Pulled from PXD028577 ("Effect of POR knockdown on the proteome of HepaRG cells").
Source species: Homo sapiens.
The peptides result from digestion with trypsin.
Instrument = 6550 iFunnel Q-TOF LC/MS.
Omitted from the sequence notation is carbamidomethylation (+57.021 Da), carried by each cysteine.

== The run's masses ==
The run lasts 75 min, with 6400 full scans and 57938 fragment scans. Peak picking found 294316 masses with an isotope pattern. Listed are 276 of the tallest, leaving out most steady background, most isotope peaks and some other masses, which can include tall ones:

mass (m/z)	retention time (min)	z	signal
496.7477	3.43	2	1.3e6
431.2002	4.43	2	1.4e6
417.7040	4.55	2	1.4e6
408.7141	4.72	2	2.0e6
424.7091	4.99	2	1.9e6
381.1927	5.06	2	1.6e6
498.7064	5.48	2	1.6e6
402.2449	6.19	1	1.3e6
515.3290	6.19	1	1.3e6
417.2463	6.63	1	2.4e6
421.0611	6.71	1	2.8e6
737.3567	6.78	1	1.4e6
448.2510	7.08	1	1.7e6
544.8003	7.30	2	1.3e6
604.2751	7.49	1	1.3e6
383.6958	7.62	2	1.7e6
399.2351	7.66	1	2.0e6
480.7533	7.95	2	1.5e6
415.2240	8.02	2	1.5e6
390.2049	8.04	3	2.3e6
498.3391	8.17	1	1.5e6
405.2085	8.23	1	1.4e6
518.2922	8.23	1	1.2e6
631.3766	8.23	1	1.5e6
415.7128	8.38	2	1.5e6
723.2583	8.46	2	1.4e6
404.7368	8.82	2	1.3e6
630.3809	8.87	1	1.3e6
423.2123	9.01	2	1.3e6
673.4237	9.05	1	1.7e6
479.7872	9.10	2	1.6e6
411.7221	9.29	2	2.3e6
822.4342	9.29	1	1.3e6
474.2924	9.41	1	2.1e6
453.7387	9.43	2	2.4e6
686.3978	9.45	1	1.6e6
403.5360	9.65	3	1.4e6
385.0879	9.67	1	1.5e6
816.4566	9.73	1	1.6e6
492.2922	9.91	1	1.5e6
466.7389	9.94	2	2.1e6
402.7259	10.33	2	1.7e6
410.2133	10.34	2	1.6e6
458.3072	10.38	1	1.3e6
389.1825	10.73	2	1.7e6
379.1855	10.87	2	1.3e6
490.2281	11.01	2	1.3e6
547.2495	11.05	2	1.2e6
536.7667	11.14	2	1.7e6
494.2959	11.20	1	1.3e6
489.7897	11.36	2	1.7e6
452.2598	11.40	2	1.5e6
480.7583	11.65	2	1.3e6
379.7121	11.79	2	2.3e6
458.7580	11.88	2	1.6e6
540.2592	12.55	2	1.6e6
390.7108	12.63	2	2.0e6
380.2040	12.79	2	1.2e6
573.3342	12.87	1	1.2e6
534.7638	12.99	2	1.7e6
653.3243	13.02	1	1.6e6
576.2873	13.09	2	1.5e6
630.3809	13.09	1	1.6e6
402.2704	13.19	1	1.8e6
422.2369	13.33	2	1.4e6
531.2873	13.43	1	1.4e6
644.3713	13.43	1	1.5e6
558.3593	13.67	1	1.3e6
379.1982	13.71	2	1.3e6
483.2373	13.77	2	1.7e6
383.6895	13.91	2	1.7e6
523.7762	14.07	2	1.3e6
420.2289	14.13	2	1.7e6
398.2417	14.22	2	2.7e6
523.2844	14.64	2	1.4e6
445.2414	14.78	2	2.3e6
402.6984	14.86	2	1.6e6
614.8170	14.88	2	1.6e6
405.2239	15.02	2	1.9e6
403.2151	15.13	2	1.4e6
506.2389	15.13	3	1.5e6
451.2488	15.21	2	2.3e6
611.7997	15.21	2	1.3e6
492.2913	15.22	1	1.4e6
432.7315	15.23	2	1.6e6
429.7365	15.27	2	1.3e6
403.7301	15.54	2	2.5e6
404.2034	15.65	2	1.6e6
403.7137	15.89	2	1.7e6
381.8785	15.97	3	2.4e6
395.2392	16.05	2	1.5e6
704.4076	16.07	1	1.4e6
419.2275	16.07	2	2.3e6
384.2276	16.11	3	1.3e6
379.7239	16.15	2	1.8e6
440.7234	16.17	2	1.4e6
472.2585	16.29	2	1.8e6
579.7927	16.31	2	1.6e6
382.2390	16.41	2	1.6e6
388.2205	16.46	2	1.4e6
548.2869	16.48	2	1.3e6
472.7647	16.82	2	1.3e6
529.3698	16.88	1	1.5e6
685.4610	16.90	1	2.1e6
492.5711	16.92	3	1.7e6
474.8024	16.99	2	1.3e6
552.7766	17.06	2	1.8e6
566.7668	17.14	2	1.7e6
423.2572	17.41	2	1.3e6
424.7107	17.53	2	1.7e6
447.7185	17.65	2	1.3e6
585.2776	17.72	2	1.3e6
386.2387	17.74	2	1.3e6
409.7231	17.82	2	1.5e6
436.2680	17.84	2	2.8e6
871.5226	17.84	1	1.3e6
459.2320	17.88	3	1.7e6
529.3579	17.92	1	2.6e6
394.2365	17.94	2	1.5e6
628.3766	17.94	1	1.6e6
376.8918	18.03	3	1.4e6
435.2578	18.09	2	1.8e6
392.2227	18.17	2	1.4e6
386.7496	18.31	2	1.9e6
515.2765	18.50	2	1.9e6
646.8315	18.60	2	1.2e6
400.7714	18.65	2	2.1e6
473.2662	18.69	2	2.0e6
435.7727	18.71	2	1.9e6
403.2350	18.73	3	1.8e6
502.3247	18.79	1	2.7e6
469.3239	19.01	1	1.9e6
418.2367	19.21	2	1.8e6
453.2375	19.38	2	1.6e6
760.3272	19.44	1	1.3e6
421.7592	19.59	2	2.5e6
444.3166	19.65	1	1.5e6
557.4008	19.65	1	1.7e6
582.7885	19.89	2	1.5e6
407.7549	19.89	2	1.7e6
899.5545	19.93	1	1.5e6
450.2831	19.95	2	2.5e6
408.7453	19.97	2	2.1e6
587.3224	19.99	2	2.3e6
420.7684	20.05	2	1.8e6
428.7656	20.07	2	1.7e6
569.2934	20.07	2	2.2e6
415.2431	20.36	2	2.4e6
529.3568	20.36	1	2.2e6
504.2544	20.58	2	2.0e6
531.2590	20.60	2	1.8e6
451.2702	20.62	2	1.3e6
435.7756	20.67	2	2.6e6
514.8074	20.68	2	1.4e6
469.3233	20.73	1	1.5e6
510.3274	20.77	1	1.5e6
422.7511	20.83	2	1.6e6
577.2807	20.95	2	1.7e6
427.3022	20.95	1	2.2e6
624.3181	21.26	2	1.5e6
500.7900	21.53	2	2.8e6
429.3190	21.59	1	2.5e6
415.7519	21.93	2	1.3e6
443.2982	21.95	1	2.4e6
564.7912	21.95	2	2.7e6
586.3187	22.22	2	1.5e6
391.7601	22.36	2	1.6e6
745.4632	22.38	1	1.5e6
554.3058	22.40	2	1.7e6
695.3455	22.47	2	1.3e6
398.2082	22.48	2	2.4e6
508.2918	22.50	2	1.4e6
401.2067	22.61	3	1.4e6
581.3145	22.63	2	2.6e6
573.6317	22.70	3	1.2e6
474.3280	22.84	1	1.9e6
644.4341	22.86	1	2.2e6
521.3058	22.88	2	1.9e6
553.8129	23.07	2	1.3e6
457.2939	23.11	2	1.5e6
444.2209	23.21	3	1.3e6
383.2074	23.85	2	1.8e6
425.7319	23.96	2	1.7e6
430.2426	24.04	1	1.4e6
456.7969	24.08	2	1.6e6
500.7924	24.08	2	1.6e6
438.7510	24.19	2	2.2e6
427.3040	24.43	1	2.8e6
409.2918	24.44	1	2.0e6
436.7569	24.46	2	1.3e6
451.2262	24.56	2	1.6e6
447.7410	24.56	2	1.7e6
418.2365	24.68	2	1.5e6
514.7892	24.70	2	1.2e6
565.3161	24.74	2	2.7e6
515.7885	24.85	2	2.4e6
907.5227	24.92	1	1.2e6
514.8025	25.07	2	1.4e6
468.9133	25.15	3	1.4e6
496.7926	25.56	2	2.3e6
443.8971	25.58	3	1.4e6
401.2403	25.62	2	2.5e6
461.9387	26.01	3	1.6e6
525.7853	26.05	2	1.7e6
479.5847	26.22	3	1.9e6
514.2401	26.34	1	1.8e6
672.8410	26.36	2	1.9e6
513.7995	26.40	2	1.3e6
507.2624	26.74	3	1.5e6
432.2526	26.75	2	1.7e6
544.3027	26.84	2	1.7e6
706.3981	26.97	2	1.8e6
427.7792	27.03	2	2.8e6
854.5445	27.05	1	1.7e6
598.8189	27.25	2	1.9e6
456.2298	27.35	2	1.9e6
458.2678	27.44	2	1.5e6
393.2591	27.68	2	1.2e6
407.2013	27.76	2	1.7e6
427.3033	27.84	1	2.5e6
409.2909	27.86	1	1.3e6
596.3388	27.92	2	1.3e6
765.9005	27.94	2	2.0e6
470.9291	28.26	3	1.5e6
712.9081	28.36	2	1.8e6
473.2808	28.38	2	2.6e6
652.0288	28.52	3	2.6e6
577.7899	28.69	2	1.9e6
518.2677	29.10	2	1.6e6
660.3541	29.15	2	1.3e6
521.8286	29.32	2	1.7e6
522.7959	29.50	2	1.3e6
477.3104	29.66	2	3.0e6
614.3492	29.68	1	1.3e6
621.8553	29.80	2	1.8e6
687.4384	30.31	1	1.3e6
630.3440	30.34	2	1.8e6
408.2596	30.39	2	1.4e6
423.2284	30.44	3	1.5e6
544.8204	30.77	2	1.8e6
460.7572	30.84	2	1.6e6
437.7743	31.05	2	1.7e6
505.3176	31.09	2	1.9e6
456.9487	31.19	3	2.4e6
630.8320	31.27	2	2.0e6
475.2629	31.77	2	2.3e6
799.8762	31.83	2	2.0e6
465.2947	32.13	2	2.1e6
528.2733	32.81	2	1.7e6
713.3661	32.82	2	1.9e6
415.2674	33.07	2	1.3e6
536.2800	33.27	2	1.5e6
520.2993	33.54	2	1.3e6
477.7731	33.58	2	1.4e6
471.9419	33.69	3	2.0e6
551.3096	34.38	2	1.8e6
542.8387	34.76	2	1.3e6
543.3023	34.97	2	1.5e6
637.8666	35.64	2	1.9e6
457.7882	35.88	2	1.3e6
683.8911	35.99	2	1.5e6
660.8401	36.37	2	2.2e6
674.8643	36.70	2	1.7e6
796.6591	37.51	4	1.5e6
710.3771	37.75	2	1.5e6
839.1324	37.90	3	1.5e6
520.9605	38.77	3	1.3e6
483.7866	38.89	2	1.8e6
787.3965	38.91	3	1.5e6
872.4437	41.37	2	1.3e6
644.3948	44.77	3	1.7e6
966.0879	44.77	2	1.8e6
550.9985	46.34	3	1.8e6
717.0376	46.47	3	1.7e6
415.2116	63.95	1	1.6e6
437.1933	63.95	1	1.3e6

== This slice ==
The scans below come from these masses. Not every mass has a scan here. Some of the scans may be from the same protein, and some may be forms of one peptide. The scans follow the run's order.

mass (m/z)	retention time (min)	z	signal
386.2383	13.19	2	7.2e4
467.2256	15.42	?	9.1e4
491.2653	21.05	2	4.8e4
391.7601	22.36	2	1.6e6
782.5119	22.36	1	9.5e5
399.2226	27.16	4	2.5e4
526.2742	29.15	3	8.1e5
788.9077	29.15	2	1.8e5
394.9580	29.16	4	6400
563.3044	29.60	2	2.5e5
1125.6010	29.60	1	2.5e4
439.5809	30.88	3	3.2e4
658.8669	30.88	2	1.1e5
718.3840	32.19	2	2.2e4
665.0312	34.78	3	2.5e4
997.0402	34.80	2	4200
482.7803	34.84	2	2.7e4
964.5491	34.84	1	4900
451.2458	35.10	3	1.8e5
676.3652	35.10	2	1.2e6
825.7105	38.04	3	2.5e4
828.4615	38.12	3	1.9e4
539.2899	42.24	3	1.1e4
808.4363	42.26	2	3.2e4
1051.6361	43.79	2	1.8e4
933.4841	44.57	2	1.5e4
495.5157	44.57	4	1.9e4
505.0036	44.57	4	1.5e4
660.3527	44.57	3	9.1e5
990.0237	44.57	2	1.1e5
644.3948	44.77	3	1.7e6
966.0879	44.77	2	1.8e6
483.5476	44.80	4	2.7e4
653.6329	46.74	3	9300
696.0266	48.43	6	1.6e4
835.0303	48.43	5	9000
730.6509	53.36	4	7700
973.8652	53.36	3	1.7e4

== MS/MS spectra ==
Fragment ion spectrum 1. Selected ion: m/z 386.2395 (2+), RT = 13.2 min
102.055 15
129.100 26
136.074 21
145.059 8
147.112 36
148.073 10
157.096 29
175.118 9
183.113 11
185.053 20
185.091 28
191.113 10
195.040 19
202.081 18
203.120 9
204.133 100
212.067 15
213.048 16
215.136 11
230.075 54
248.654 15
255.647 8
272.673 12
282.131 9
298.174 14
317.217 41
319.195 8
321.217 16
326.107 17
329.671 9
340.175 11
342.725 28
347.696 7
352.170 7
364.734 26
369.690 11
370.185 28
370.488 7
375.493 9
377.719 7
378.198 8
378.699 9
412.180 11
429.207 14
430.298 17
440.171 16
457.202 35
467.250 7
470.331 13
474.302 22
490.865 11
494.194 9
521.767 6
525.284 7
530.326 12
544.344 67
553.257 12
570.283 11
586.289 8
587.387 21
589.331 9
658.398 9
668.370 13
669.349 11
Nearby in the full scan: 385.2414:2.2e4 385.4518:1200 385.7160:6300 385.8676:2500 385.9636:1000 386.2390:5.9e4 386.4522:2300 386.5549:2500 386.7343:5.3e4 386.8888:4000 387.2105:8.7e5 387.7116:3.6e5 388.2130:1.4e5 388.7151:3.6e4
Candidate sequences:
- SPLGK(+43.01)VK (90%)
Protein: Aldo-keto reductase family 1 member B10 (AKR1B10, O60218)
Marked peaks:
y1 147.112
a2 157.096
b2 185.091
b3 298.174
y6²⁺ 342.725
y4 474.302
y5 587.387

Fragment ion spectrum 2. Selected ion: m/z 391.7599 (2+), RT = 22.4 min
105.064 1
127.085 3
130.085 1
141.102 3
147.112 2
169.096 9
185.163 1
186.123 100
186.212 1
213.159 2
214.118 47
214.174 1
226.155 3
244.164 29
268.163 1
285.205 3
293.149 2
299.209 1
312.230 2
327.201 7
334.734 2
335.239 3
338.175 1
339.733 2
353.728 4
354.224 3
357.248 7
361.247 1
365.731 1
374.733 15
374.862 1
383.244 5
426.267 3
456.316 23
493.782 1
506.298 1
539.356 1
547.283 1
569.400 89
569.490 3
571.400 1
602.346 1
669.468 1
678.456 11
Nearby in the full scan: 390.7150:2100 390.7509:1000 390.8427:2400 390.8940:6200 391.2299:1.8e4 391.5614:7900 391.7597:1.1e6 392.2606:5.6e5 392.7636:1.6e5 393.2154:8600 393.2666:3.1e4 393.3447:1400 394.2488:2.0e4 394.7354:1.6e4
Candidate sequences:
- NVIVIPK (99%)
Protein: Aldo-keto reductase family 1 member B10 (AKR1B10, O60218)
Marked peaks:
y1-NH3 130.085
y1 147.112
int VI-CO 185.163
a2 186.123
int VI 213.159
b2 214.118
y2-H2O 226.155
y2 244.164
y5²⁺ 285.205
a3 299.209
b3 327.201
y6²⁺ 334.734
y3 357.248
p-NH3²⁺ 383.244
b4 426.267
y4 456.316
b5 539.356
y5 569.400

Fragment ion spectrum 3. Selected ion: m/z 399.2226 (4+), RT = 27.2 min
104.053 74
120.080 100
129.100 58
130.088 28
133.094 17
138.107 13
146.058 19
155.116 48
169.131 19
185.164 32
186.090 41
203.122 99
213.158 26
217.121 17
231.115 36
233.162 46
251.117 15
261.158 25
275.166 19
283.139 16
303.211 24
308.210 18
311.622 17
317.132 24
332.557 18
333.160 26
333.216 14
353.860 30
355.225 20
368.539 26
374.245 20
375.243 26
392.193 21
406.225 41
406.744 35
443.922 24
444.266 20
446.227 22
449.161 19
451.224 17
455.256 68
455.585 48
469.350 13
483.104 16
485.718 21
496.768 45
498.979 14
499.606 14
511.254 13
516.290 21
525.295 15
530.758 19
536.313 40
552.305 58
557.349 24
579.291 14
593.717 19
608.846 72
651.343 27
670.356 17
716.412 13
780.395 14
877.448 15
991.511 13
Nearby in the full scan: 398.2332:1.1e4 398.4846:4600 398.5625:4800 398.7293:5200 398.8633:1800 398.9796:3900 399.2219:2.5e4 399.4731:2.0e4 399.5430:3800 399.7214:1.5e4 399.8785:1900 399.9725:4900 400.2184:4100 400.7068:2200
Candidate sequences:
- VMFLLVDKETDKR (90%)
Protein: Na(+)/H(+) exchange regulatory cofactor NHE-RF3 (PDZK1, Q5T2W1) (or a close relative)
Marked peaks:
imm(M) 104.053
imm(F) 120.080
a2 203.122
b2 231.115
y2 303.211
y9³⁺ 368.539
int FLL 374.245
y7²⁺ 446.227
y11³⁺ 455.256
y9²⁺ 552.305
y10²⁺ 608.846

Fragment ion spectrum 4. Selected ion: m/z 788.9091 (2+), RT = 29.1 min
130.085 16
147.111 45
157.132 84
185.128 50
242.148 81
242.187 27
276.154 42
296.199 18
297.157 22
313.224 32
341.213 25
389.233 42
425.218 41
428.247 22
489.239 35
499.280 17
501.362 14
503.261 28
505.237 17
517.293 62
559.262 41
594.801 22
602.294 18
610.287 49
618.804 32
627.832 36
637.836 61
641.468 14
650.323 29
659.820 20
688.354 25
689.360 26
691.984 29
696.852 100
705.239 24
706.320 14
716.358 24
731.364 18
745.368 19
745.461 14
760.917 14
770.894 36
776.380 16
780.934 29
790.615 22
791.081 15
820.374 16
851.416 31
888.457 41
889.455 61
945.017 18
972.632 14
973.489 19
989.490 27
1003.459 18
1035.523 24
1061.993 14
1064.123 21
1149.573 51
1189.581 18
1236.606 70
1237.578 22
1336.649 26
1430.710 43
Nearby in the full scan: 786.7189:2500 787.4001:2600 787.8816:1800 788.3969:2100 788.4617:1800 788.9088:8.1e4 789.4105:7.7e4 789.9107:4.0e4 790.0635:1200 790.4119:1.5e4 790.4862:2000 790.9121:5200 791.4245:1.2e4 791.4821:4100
Candidate sequences:
- ALGVSNFSHFQIEK (99%)
Protein: Aldo-keto reductase family 1 member B10 (AKR1B10, O60218)
Marked peaks:
y1-NH3 130.085
y1 147.111
a2 157.132
b2 185.128
b3 242.148
y2 276.154
a4 313.224
b4 341.213
y3 389.233
b5 428.247
y4-H2O 499.280
y4 517.293
b11²⁺ 594.801
y10-NH3²⁺ 610.287
y10²⁺ 618.804
y11-NH3²⁺ 659.820
b7 689.360
y12²⁺ 696.852
b8 776.380
y7 888.457
y8 1035.523
y9 1149.573
y10 1236.606
b13 1430.710

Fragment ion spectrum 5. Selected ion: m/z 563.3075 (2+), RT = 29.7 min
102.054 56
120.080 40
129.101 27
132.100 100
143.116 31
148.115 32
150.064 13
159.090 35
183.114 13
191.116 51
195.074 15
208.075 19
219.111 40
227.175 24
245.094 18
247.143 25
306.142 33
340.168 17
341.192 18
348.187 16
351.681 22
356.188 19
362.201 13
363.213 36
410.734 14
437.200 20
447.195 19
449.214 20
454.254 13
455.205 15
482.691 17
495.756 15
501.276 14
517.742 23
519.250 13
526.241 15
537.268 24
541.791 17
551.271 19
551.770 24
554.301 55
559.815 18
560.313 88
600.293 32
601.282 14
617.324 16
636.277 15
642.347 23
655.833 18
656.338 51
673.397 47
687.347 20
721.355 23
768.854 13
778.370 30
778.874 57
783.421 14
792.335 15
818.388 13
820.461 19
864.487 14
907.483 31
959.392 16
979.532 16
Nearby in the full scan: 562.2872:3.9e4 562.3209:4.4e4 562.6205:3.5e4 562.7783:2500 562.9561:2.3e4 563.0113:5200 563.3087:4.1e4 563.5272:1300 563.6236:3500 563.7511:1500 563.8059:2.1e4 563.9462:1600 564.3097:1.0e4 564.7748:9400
Candidate sequences:
- IIKDHYHSL (90%)
Protein: Isoform 3 of RAD52 motif-containing protein 1 (RDM1, Q8NG50-3) (or a close relative)
Marked peaks:
y1 132.100
b2 227.175
y3 356.188
y4 519.250
p-H2O²⁺ 554.301

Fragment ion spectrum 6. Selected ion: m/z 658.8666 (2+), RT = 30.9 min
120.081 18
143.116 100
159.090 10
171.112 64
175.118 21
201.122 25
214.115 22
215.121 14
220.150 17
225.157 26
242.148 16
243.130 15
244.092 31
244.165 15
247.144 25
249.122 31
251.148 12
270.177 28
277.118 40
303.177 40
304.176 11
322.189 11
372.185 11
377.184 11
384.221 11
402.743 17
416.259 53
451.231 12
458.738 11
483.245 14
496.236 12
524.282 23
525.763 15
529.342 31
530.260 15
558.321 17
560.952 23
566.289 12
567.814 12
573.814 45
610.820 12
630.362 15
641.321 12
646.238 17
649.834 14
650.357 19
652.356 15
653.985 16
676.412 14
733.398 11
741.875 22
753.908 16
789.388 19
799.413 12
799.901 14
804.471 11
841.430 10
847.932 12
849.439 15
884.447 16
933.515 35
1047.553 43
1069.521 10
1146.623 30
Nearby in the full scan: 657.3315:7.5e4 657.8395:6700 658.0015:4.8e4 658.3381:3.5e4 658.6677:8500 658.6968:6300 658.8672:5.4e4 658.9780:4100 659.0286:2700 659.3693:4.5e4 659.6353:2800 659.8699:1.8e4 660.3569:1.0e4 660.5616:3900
Candidate sequences:
- GIVNEQFLLQR (99%)
Protein: Very long-chain specific acyl-CoA dehydrogenase, mitochondrial (ACADVL, P49748)
Marked peaks:
imm(F) 120.081
a2 143.116
b2 171.112
y1 175.118
int LQ 242.148
int NE 244.092
b3 270.177
y2 303.177
b4 384.221
y6²⁺ 402.743
y3 416.259
b5-NH3 496.236
y8²⁺ 524.282
y4 529.342
y9²⁺ 573.814
y10²⁺ 630.362
b6 641.321
p-NH3²⁺ 650.357
y5 676.412
y6 804.471
b8-NH3 884.447
y7 933.515
y8 1047.553
y9 1146.623

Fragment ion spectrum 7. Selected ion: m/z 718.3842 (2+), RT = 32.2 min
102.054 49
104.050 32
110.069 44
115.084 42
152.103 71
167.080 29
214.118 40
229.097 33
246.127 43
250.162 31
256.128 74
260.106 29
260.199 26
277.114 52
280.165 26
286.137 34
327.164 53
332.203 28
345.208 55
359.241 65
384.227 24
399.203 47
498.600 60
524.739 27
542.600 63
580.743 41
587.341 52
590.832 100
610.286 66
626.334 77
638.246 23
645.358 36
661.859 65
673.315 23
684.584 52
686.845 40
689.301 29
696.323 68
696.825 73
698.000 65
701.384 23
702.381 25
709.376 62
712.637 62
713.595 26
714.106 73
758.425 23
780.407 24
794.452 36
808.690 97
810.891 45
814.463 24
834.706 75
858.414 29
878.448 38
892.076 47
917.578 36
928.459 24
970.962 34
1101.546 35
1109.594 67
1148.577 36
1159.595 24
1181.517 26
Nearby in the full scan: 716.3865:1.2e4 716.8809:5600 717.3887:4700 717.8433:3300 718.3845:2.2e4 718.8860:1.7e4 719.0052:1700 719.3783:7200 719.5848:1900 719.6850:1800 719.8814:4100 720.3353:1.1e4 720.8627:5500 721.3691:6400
Candidate sequences:
- (+42.01)-AAAAASHLNLDALR (99%)
Protein: E3 ubiquitin-protein ligase TRIM32 (TRIM32, Q13049)
Marked peaks:
imm(H) 110.069
b2-H2O 167.080
int AAA 214.118
b3 256.128
b4 327.164
y3 359.241
y5 587.341
y11²⁺ 590.832
y12²⁺ 626.334
y13²⁺ 661.859
y6 701.384
p-H2O²⁺ 709.376
y7 814.463
y10 1109.594
b12 1148.577

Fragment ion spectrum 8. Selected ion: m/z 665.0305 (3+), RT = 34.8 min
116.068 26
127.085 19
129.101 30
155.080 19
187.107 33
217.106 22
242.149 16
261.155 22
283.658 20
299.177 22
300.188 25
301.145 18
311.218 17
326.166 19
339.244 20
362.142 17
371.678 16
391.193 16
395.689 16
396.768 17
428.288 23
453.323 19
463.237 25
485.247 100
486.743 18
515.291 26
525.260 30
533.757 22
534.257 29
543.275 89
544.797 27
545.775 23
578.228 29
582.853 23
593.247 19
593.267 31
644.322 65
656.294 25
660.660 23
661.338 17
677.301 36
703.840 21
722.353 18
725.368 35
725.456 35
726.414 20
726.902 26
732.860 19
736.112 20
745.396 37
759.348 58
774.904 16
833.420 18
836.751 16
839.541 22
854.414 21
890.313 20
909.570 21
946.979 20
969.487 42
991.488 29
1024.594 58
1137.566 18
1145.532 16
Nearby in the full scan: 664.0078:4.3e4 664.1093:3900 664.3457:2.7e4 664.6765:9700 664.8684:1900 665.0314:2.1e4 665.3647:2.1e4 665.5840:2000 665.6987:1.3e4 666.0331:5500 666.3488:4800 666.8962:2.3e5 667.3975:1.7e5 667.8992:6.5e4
Candidate sequences:
- KIPIVSSLADPLDTPPDSK (90%)
Protein: Na(+)/H(+) exchange regulatory cofactor NHE-RF3 (PDZK1, Q5T2W1) (or a close relative)
Marked peaks:
y1-H2O 129.101
b3 339.244
y9²⁺ 485.247
y5-H2O 525.260
y10-H2O²⁺ 533.757
y5 543.275
y6 644.322
b7 725.456
y7 759.348
y8-H2O 854.414
b9 909.570
y9 969.487
b10 1024.594

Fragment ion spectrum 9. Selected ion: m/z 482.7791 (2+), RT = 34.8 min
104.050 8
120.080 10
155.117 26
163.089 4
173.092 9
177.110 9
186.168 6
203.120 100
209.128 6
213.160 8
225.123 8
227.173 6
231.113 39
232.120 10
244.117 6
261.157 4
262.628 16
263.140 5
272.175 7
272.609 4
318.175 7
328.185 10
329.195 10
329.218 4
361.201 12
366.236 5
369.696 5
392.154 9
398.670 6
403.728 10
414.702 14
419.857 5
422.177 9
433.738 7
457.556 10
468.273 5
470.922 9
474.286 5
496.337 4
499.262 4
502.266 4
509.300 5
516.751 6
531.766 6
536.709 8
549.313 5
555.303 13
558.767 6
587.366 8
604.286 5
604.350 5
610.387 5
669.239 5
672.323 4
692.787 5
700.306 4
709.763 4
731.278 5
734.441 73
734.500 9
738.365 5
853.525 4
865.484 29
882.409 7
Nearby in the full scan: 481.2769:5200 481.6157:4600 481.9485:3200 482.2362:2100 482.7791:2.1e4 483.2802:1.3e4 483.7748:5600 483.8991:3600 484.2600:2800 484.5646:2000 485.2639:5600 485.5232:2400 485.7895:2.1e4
Candidate sequences:
- VMFLLVDK (99%)
Protein: Na(+)/H(+) exchange regulatory cofactor NHE-RF3 (PDZK1, Q5T2W1) (or a close relative)
Marked peaks:
imm(M) 104.050
imm(F) 120.080
a2 203.120
int LV 213.160
int LL 227.173
b2 231.113
int FL 261.157
int LVD 328.185
y3 361.201
y4 474.286
y5 587.366
b5 604.350
y6 734.441
y7 865.484

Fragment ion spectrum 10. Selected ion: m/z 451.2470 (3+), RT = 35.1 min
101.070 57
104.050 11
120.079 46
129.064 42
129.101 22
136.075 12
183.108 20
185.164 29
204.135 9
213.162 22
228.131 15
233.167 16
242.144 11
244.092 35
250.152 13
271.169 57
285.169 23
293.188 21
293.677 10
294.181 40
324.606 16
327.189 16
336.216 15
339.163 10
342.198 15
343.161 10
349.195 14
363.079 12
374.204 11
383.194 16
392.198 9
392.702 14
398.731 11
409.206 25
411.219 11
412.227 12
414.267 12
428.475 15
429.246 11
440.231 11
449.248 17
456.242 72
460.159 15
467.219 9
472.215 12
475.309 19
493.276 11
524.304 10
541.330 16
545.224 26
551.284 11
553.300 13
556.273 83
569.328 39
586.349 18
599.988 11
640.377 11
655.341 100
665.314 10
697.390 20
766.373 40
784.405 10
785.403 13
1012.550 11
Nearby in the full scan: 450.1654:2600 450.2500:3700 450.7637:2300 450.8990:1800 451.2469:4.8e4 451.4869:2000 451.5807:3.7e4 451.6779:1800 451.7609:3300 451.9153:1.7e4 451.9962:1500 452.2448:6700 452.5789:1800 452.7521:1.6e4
Candidate sequences:
- IVENIQVFDFK (99%)
Protein: Aldo-keto reductase family 1 member B10 (AKR1B10, O60218) (or a close relative)
Marked peaks:
imm(Q) 101.070
imm(F) 120.079
y1-H2O 129.101
a2 185.164
b2 213.162
int NI 228.131
int EN 244.092
y2 294.181
b3 342.198
int VEN 343.161
y6-H2O²⁺ 383.194
y6²⁺ 392.198
y3 409.206
y7-NH3²⁺ 440.231
b4 456.242
a5 541.330
y4 556.273
b5 569.328
y5 655.341
b6 697.390
y6-NH3 766.373

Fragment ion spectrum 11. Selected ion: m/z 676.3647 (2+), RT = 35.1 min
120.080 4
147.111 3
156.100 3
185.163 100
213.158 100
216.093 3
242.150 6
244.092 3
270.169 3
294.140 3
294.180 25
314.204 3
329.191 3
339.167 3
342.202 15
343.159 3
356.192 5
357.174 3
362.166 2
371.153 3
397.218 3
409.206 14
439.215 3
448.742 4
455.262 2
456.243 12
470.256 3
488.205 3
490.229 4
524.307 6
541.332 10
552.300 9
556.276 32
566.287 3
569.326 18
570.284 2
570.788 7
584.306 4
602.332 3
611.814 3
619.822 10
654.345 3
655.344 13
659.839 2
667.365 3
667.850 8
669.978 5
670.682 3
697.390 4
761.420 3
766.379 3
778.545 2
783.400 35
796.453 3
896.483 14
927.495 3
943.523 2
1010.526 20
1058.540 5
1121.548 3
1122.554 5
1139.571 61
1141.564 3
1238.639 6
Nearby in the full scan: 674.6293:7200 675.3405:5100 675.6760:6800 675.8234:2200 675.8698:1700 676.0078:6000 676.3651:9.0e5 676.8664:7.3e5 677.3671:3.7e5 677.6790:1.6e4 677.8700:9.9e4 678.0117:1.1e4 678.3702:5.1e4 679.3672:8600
Same neutral mass as scan 10, in a different charge state and at about the same time. Recurring here: that scan's b3, b4, b5, b6, y2, y3, y4 and y5.
Candidate sequences:
- IVENIQVFDFK (99%)
Protein: Aldo-keto reductase family 1 member B10 (AKR1B10, O60218) (or a close relative)
Marked peaks:
imm(F) 120.080
y1 147.111
a2 185.163
b2 213.158
int IQ 242.150
int EN 244.092
y2 294.180
a3 314.204
int ENI-H2O 339.167
b3 342.202
int VEN 343.159
int NIQ 356.192
int ENI 357.174
y3 409.206
b4-NH3 439.215
y7²⁺ 448.742
int NIQV 455.262
b4 456.243
int QVFD 490.229
a5 541.332
b5-NH3 552.300
y4 556.276
b5 569.326
y9²⁺ 570.284
y10²⁺ 619.822
y5 655.344
p-H2O²⁺ 667.365
p-NH3²⁺ 667.850
b6 697.390
y6-NH3 766.379
y6 783.400
b7 796.453
y7 896.483
b8 943.523
y8 1010.526
b9 1058.540
y9-H2O 1121.548
y9-NH3 1122.554
y9 1139.571
y10 1238.639

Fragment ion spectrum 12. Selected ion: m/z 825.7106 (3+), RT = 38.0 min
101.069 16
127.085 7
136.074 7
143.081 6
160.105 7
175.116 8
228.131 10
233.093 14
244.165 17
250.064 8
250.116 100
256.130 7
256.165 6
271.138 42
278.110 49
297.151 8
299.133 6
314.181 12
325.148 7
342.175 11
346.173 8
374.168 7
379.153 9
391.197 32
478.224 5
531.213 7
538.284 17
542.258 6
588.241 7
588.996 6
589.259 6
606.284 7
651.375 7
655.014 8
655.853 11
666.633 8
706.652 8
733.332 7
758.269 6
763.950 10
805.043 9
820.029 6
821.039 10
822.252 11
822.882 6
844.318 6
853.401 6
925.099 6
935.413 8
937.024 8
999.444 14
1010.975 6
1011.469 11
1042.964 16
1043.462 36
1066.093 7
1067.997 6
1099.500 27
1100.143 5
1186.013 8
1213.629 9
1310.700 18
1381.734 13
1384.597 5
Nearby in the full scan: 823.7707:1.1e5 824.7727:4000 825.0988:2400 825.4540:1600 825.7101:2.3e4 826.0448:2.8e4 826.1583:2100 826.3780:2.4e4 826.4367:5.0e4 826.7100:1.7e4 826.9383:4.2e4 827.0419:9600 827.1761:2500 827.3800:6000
Candidate sequences:
- NYISQYSEIAIQM(+15.99)M(+15.99)MHMQPK (20%)
- NYISQYSEIAIQM(+15.99)MM(+15.99)HMQPK (15%)
- NYISQYSEIAIQM(+15.99)MMHM(+15.99)QPK (15%)
- NYISQYSEIAIQMM(+15.99)MHM(+15.99)QPK (10%)
Too few site-determining ions to place the modification firmly.
Protein: Prosaposin (PSAP, P07602), if the peptide is right
Marked peaks for the leading candidate:
imm(Q) 101.069
imm(Y) 136.074
y2 244.165
a2 250.116
b2 278.110
b3-NH3 374.168
b3 391.197
b4 478.224
b5-NH3 589.259
b5 606.284
y18³⁺ 733.332
p-NH3³⁺ 820.029
y15²⁺ 935.413
y16²⁺ 999.444
y17²⁺ 1042.964
b17-H2O²⁺ 1043.462
y18²⁺ 1099.500
Probably co-isolated: AAQAPSSFQLLYDLK/2 at m/z 826.43, with b2 143.081, b3 271.138, b4 342.175, y4 538.284, y10 1213.629, y12 1381.734

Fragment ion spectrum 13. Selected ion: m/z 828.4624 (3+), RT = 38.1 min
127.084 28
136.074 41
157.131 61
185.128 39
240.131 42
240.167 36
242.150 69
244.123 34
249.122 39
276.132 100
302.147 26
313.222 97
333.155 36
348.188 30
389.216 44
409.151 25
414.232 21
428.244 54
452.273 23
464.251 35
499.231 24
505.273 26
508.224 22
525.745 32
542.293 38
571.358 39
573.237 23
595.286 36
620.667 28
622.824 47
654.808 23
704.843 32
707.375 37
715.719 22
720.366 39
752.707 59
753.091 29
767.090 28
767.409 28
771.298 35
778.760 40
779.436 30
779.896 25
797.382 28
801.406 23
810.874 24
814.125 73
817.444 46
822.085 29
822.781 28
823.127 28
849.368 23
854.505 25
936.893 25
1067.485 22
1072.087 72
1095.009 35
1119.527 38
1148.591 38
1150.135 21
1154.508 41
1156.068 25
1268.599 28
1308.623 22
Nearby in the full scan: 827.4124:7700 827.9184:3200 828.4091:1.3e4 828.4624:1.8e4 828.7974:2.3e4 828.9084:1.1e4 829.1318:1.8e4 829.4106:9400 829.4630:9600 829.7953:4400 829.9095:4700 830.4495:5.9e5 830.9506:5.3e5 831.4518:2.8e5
Candidate sequences:
- ALGVSNFSHFQIEKLLNKPGLK(+43.01) (30%)
Protein: Aldo-keto reductase family 1 member B10 (AKR1B10, O60218), if the peptide is right
Marked peaks:
a2 157.131
b2 185.128
b3 242.150
b5 428.244
b6 542.293
y20³⁺ 767.090
b14²⁺ 779.896
p-NH3³⁺ 822.781
y14²⁺ 854.505
y18²⁺ 1072.087
y20²⁺ 1150.135

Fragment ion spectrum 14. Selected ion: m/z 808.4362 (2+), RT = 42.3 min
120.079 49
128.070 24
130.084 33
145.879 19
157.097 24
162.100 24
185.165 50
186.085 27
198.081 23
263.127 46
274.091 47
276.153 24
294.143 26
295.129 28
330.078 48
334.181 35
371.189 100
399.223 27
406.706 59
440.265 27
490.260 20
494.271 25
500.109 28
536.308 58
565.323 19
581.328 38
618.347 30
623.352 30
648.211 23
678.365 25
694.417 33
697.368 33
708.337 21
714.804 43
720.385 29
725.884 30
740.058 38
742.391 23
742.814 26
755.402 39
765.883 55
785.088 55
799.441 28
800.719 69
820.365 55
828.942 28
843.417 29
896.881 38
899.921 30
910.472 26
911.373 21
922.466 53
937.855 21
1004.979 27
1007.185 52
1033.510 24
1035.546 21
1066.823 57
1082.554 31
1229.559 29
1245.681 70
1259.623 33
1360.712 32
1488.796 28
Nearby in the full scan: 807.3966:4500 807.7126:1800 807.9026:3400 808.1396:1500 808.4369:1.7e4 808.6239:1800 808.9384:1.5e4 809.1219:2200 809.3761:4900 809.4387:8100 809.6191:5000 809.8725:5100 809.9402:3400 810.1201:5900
Candidate sequences:
- VGVDPLIIPTDYWK (90%)
Protein: Xaa-Pro aminopeptidase 1 (XPNPEP1, Q9NQW7)
Marked peaks:
y1-NH3 130.084
b2 157.097
b4 371.189
b6 581.328
y10²⁺ 623.352
b7 694.417
p-H2O²⁺ 799.441
y7 922.466
y8 1035.546
y10 1245.681
y11 1360.712

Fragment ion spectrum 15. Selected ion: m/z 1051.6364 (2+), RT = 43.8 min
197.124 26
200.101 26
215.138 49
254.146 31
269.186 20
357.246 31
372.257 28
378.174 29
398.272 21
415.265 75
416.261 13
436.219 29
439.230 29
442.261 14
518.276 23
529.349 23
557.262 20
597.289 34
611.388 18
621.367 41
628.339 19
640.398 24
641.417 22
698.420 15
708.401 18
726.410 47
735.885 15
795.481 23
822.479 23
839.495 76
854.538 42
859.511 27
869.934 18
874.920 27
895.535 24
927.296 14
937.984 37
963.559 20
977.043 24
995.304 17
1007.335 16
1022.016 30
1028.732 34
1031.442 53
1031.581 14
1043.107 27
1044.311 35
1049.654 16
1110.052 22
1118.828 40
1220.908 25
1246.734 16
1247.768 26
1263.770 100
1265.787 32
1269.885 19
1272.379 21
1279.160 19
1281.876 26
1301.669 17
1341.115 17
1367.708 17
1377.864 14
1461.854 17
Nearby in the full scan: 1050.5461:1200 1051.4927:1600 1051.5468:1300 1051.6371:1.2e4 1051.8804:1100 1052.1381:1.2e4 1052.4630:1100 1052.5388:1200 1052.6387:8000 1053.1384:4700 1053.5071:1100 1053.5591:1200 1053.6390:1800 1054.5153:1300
Candidate sequences:
- VTIAQGGVLPNIQAVLLPKK(+43.01) (35%)
Protein: Histone H2A type 2-A (H2AC18, Q6FI13) (or a close relative), if the peptide is right
Marked peaks:
y3 415.265
a8 698.420
b8-H2O 708.401
b8 726.410
y15²⁺ 795.481
b9 839.495
y16²⁺ 859.511
p-NH3²⁺ 1043.107
y11-NH3 1246.734
y11 1263.770

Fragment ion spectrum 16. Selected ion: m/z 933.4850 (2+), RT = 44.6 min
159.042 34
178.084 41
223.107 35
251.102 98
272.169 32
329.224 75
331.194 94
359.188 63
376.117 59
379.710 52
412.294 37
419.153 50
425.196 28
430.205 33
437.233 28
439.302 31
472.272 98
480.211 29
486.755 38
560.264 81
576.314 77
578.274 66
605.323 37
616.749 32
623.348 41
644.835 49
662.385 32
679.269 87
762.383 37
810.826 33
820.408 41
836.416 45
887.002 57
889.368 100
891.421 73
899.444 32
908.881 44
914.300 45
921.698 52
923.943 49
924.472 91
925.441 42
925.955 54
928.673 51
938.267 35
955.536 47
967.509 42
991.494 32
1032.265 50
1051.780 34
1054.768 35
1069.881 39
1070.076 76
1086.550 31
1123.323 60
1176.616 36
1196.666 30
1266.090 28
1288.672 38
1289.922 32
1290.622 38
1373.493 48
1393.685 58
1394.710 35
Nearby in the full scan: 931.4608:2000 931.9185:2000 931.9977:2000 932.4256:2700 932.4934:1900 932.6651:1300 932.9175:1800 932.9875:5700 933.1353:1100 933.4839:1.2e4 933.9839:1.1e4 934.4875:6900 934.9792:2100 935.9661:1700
Candidate sequences:
- SYLDVYLIHWPQGFK (55%)
Protein: Aldo-keto reductase family 1 member B10 (AKR1B10, O60218) (or a close relative), if the peptide is right
Marked peaks:
a2 223.107
b2 251.102
int PQGF 430.205
b5-H2O 560.264
y5 576.314
b5 578.274
y10²⁺ 644.835
y6 762.383
b7-H2O 836.416
y7 899.444
p-H2O²⁺ 924.472
b8 967.509
b9-H2O 1086.550
y10 1288.672
b10 1290.622

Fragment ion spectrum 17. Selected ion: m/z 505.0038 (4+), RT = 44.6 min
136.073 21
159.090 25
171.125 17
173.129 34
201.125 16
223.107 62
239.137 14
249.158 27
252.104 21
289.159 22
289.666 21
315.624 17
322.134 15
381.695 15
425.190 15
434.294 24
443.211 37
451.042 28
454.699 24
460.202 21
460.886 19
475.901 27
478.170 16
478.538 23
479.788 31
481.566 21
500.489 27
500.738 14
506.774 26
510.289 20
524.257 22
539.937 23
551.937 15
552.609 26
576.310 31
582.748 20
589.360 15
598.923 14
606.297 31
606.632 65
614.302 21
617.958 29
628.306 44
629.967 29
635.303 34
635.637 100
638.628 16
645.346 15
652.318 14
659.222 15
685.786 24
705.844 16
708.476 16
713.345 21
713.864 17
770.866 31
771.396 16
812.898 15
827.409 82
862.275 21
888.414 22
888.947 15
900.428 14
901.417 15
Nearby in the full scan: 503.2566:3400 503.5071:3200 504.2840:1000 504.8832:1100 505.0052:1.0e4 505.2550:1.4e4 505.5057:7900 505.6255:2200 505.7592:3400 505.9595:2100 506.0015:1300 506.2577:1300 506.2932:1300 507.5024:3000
Candidate sequences: no confident match

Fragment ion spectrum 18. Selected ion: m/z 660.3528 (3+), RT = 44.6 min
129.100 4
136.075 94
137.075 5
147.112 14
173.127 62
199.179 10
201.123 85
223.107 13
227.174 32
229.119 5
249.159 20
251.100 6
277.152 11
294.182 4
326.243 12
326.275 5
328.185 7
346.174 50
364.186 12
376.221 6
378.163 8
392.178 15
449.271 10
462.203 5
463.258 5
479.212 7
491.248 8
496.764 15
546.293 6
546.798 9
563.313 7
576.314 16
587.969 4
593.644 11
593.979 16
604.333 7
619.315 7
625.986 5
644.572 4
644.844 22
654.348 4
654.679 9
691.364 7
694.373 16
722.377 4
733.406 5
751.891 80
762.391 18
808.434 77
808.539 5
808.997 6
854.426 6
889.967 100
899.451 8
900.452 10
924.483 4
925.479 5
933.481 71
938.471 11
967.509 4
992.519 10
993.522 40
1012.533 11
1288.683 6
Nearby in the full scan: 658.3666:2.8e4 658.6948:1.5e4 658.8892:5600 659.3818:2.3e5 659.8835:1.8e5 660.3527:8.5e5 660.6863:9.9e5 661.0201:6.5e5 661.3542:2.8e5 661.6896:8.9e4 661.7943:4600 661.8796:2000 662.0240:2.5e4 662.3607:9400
Candidate sequences:
- LSYLDVYLIHWPQGFK (99%)
Protein: Aldo-keto reductase family 1 member B10 (AKR1B10, O60218) (or a close relative)
Marked peaks:
imm(Y) 136.075
y1 147.112
a2 173.127
int LI-CO 199.179
b2 201.123
int SY-CO 223.107
int LI 227.174
int LD 229.119
int SY 251.100
y2-NH3 277.152
y2 294.182
int LDV 328.185
b3-H2O 346.174
b3 364.186
int VYL 376.221
int DVY 378.163
int YLD 392.178
int SYLD 479.212
int YLDV 491.248
y9²⁺ 563.313
y5 576.314
y14³⁺ 593.644
y14³⁺ M+1 593.979
y10²⁺ 644.844
p-H2O³⁺ 654.348
p-NH3³⁺ 654.679
b6 691.364
y11²⁺ 694.373
y12²⁺ 751.891
y6 762.391
y13²⁺ 808.434
b7 854.426
y14²⁺ 889.967
y7 899.451
y15-H2O²⁺ 924.483
y15²⁺ 933.481
b8 967.509
y8 1012.533
y10 1288.683

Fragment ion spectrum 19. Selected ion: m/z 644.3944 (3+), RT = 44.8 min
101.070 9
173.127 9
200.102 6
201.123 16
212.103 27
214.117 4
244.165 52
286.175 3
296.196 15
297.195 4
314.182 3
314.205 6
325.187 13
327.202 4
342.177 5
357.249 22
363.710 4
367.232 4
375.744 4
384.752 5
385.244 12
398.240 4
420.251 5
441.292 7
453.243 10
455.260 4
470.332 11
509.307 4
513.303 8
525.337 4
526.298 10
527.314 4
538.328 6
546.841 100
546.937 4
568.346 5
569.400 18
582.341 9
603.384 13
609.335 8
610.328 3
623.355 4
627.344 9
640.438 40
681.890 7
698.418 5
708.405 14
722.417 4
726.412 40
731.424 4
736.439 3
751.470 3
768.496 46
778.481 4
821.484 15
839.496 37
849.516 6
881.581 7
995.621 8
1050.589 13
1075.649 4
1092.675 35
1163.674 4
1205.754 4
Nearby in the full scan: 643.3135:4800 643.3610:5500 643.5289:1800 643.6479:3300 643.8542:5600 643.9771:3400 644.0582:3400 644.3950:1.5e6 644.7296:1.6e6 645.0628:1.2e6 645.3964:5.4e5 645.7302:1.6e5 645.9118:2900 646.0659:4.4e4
Candidate sequences:
- VTIAQGGVLPNIQAVLLPK (99%)
Protein: Histone H2A type 2-A (H2AC18, Q6FI13) (or a close relative)
Marked peaks:
imm(Q) 101.070
a2 173.127
int AQ 200.102
b2 201.123
int PN 212.103
int GGV 214.117
y2 244.165
int TIA 286.175
b3-H2O 296.196
b3 314.205
int LPN 325.187
int GGVL 327.202
int QGGV 342.177
y3 357.249
b4-H2O 367.232
y7²⁺ 384.752
b4 385.244
y8²⁺ 441.292
int PNIQ 453.243
y4 470.332
b5 513.303
y10-NH3²⁺ 538.328
y10²⁺ 546.841
y5 569.400
y11²⁺ 603.384
b7-H2O 609.335
b7 627.344
y6 640.438
a8 698.418
b8-H2O 708.405
b8 726.412
y7-NH3 751.470
y7 768.496
b9-H2O 821.484
b9 839.496
y8 881.581
y9 995.621
b11 1050.589
y10-NH3 1075.649
y10 1092.675
b12 1163.674
y11 1205.754

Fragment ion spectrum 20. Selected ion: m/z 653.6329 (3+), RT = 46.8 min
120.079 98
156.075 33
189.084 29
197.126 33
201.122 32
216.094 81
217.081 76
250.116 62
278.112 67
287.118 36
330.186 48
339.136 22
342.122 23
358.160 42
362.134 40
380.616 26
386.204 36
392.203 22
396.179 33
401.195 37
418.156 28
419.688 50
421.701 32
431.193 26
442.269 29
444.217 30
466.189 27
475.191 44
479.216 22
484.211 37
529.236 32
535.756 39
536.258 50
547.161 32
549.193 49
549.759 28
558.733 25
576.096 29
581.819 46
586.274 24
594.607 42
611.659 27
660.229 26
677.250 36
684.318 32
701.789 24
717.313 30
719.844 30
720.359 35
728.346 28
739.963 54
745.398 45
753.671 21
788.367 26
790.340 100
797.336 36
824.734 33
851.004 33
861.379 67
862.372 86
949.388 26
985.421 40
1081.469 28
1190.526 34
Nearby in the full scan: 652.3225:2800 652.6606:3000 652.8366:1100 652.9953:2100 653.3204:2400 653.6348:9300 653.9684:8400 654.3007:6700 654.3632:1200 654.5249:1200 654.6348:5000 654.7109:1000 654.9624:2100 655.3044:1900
Candidate sequences:
- NYISQYSEIAIQMMMH (99%)
Protein: Prosaposin (PSAP, P07602)
Marked peaks:
y1 156.075
a2 250.116
b2 278.112
y2 287.118
y5²⁺ 339.136
y3 418.156
y7²⁺ 431.193
int SQYS 466.189
y8-NH3²⁺ 479.216
y4 549.193
y5-NH3 660.229
y5 677.250
y6 790.340
y7 861.379
b8 985.421
b9-NH3 1081.469
y10 1190.526

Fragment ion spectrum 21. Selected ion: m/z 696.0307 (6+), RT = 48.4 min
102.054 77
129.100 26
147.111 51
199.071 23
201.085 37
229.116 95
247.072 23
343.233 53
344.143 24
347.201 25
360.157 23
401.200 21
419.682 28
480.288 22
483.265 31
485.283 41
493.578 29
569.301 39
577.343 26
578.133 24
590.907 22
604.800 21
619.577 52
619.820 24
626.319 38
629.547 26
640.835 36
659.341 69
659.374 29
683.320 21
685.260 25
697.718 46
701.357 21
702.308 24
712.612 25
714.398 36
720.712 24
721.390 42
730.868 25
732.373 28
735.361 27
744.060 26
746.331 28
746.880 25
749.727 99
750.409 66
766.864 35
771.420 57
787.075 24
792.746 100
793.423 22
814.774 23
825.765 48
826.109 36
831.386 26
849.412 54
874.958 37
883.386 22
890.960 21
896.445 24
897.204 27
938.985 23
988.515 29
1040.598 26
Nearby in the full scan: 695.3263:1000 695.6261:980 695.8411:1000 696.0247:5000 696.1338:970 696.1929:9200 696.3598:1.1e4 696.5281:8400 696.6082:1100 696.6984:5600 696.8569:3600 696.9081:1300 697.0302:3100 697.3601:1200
Candidate sequences:
- IDDMLNVSGHLLSTAEVESALVEHEAVAEAAVVGHPHPVK (90%)
Protein: Acetyl-coenzyme A synthetase, cytoplasmic (ACSS2, Q9NR19)
Marked peaks:
imm(E) 102.054
y1-H2O 129.100
y1 147.111
b2 229.116
y3 343.233
b3 344.143
int DML 360.157
int TAEV 401.200
y4 480.288
y9²⁺ 485.283
y5 577.343
y18³⁺ 626.319
y19³⁺ 659.341
b6 702.308
y6 714.398
y21³⁺ 720.712
y22³⁺ 749.727
y7 771.420
y23³⁺ 792.746
y24³⁺ 825.765
y18²⁺ 938.985
y19²⁺ 988.515
y10 1040.598

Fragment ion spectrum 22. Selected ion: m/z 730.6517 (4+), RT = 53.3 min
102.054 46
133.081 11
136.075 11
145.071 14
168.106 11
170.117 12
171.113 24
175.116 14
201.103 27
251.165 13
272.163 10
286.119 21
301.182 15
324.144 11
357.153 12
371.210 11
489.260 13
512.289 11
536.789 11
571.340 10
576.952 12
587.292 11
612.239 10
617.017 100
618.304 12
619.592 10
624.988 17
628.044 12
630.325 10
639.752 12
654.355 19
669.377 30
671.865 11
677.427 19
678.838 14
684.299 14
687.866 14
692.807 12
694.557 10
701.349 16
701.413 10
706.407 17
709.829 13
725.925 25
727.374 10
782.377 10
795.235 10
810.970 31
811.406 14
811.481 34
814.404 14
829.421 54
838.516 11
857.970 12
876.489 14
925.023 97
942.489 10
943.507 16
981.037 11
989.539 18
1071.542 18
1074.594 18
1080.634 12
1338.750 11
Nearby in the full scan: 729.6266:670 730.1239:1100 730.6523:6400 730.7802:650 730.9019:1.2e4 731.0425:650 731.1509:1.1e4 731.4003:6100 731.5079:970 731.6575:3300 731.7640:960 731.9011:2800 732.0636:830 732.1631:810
Candidate sequences:
- APALGGSFAGLEPMGLLWALEPEKPLVR (90%)
Protein: Acyl-coenzyme A thioesterase 2, mitochondrial (ACOT2, P49753) (or a close relative)
Marked peaks:
imm(E) 102.054
int LG 171.113
y1 175.116
int PMG 286.119
int PMGLL 512.289
y16³⁺ 617.017
y11²⁺ 669.377
b8 701.349
y12²⁺ 725.925
y14²⁺ 810.970
b10-H2O 811.406
b10 829.421
y7 838.516
y15²⁺ 876.489
y16²⁺ 925.023
b11 942.489
y17-NH3²⁺ 981.037
y17²⁺ 989.539
b12 1071.542
y19²⁺ 1074.594
y9 1080.634

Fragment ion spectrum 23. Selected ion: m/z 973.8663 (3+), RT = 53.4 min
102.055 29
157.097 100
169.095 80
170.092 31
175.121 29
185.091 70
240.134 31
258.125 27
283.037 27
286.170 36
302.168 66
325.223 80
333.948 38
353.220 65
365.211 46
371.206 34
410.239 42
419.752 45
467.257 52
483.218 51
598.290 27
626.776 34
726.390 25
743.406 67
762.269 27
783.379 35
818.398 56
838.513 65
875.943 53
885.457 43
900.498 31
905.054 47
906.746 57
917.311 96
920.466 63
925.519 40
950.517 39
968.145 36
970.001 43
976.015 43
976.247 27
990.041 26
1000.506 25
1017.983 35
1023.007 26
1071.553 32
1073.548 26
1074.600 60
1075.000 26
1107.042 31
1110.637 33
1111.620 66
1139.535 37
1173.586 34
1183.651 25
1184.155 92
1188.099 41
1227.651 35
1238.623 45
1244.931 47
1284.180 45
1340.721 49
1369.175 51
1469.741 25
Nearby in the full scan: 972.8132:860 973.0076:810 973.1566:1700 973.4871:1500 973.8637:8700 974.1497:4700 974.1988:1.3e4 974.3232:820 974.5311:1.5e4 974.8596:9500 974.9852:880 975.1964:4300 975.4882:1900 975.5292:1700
The same neutral mass as scan 22, at another charge and at about the same time. The peaks in common include that scan's b12, y1, y7 and y19²⁺.
Candidate sequences:
- APALGGSFAGLEPMGLLWALEPEKPLVR (90%)
Protein: Acyl-coenzyme A thioesterase 2, mitochondrial (ACOT2, P49753) (or a close relative)
Marked peaks:
imm(E) 102.055
b2 169.095
y1 175.121
b3 240.134
a4 325.223
b4 353.220
int LWA 371.206
b5 410.239
b6 467.257
y7 838.513
y8-NH3 950.517
b12 1071.553
y19²⁺ 1074.600
y21²⁺ 1183.651
y24²⁺ 1284.180
y25²⁺ 1340.721
b16 1469.741

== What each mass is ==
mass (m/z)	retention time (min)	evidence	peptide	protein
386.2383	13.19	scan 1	SPLGK(+43.01)VK	AKR1B10
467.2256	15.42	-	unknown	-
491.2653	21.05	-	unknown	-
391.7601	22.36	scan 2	NVIVIPK	AKR1B10
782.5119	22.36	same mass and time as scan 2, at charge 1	NVIVIPK	AKR1B10
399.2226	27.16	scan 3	VMFLLVDKETDKR	PDZK1 (or a close relative)
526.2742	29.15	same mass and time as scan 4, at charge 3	ALGVSNFSHFQIEK	AKR1B10
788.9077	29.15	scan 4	ALGVSNFSHFQIEK	AKR1B10
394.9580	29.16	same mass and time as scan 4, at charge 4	ALGVSNFSHFQIEK	AKR1B10
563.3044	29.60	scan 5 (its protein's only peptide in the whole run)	IIKDHYHSL	RDM1 (or a close relative) (rests on one peptide)
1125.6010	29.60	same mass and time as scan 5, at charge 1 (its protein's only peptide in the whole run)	IIKDHYHSL	RDM1 (or a close relative) (rests on one peptide)
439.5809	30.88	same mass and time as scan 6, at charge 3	GIVNEQFLLQR	ACADVL
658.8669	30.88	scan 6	GIVNEQFLLQR	ACADVL
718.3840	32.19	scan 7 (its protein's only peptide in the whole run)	(+42.01)-AAAAASHLNLDALR	TRIM32 (rests on one peptide)
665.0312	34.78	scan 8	KIPIVSSLADPLDTPPDSK	PDZK1 (or a close relative)
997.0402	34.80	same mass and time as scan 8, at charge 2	KIPIVSSLADPLDTPPDSK	PDZK1 (or a close relative)
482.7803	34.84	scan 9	VMFLLVDK	PDZK1 (or a close relative)
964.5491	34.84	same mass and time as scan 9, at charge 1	VMFLLVDK	PDZK1 (or a close relative)
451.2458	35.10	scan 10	IVENIQVFDFK	AKR1B10 (or a close relative)
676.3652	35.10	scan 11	IVENIQVFDFK	AKR1B10 (or a close relative)
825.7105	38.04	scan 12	NYISQYSEIAIQM(+15.99)M(+15.99)MHMQPK (only a guess)	PSAP, if the peptide is right
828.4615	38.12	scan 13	ALGVSNFSHFQIEKLLNKPGLK(+43.01) (only a guess)	AKR1B10, if the peptide is right
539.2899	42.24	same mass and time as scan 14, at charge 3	VGVDPLIIPTDYWK	XPNPEP1
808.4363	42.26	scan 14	VGVDPLIIPTDYWK	XPNPEP1
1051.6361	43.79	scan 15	VTIAQGGVLPNIQAVLLPKK(+43.01) (only a guess)	H2AC18 (or a close relative), if the peptide is right
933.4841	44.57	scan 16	SYLDVYLIHWPQGFK (uncertain)	AKR1B10 (or a close relative), if the peptide is right
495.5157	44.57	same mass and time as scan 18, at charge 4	LSYLDVYLIHWPQGFK	AKR1B10 (or a close relative)
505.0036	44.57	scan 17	unknown	-
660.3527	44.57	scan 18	LSYLDVYLIHWPQGFK	AKR1B10 (or a close relative)
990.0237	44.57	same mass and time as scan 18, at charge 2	LSYLDVYLIHWPQGFK	AKR1B10 (or a close relative)
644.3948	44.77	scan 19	VTIAQGGVLPNIQAVLLPK	H2AC18 (or a close relative)
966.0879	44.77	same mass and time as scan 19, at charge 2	VTIAQGGVLPNIQAVLLPK	H2AC18 (or a close relative)
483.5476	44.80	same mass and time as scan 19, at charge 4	VTIAQGGVLPNIQAVLLPK	H2AC18 (or a close relative)
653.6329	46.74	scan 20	NYISQYSEIAIQMMMH	PSAP
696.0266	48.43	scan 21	IDDMLNVSGHLLSTAEVESALVEHEAVAEAAVVGHPHPVK	ACSS2
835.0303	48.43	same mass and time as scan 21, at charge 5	IDDMLNVSGHLLSTAEVESALVEHEAVAEAAVVGHPHPVK	ACSS2
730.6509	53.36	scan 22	APALGGSFAGLEPMGLLWALEPEKPLVR	ACOT2 (or a close relative)
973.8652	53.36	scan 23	APALGGSFAGLEPMGLLWALEPEKPLVR	ACOT2 (or a close relative)

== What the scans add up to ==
- Scans 1, 2, 4, 10, 11 and 18: 5 peptides of Aldo-keto reductase family 1 member B10 (AKR1B10, O60218). These scans cover residues 23-29, 102-117, 156-169, 257-263 and 270-280 of its 316 residues. 2 of the peptides could also come from a close relative. Scans 13 and 16 may belong here too.
- Scans 3, 8 and 9: 3 peptides of Na(+)/H(+) exchange regulatory cofactor NHE-RF3 (PDZK1, Q5T2W1). These scans cover residues 207-219 and 467-485 of its 519 residues. Each could also come from a close relative.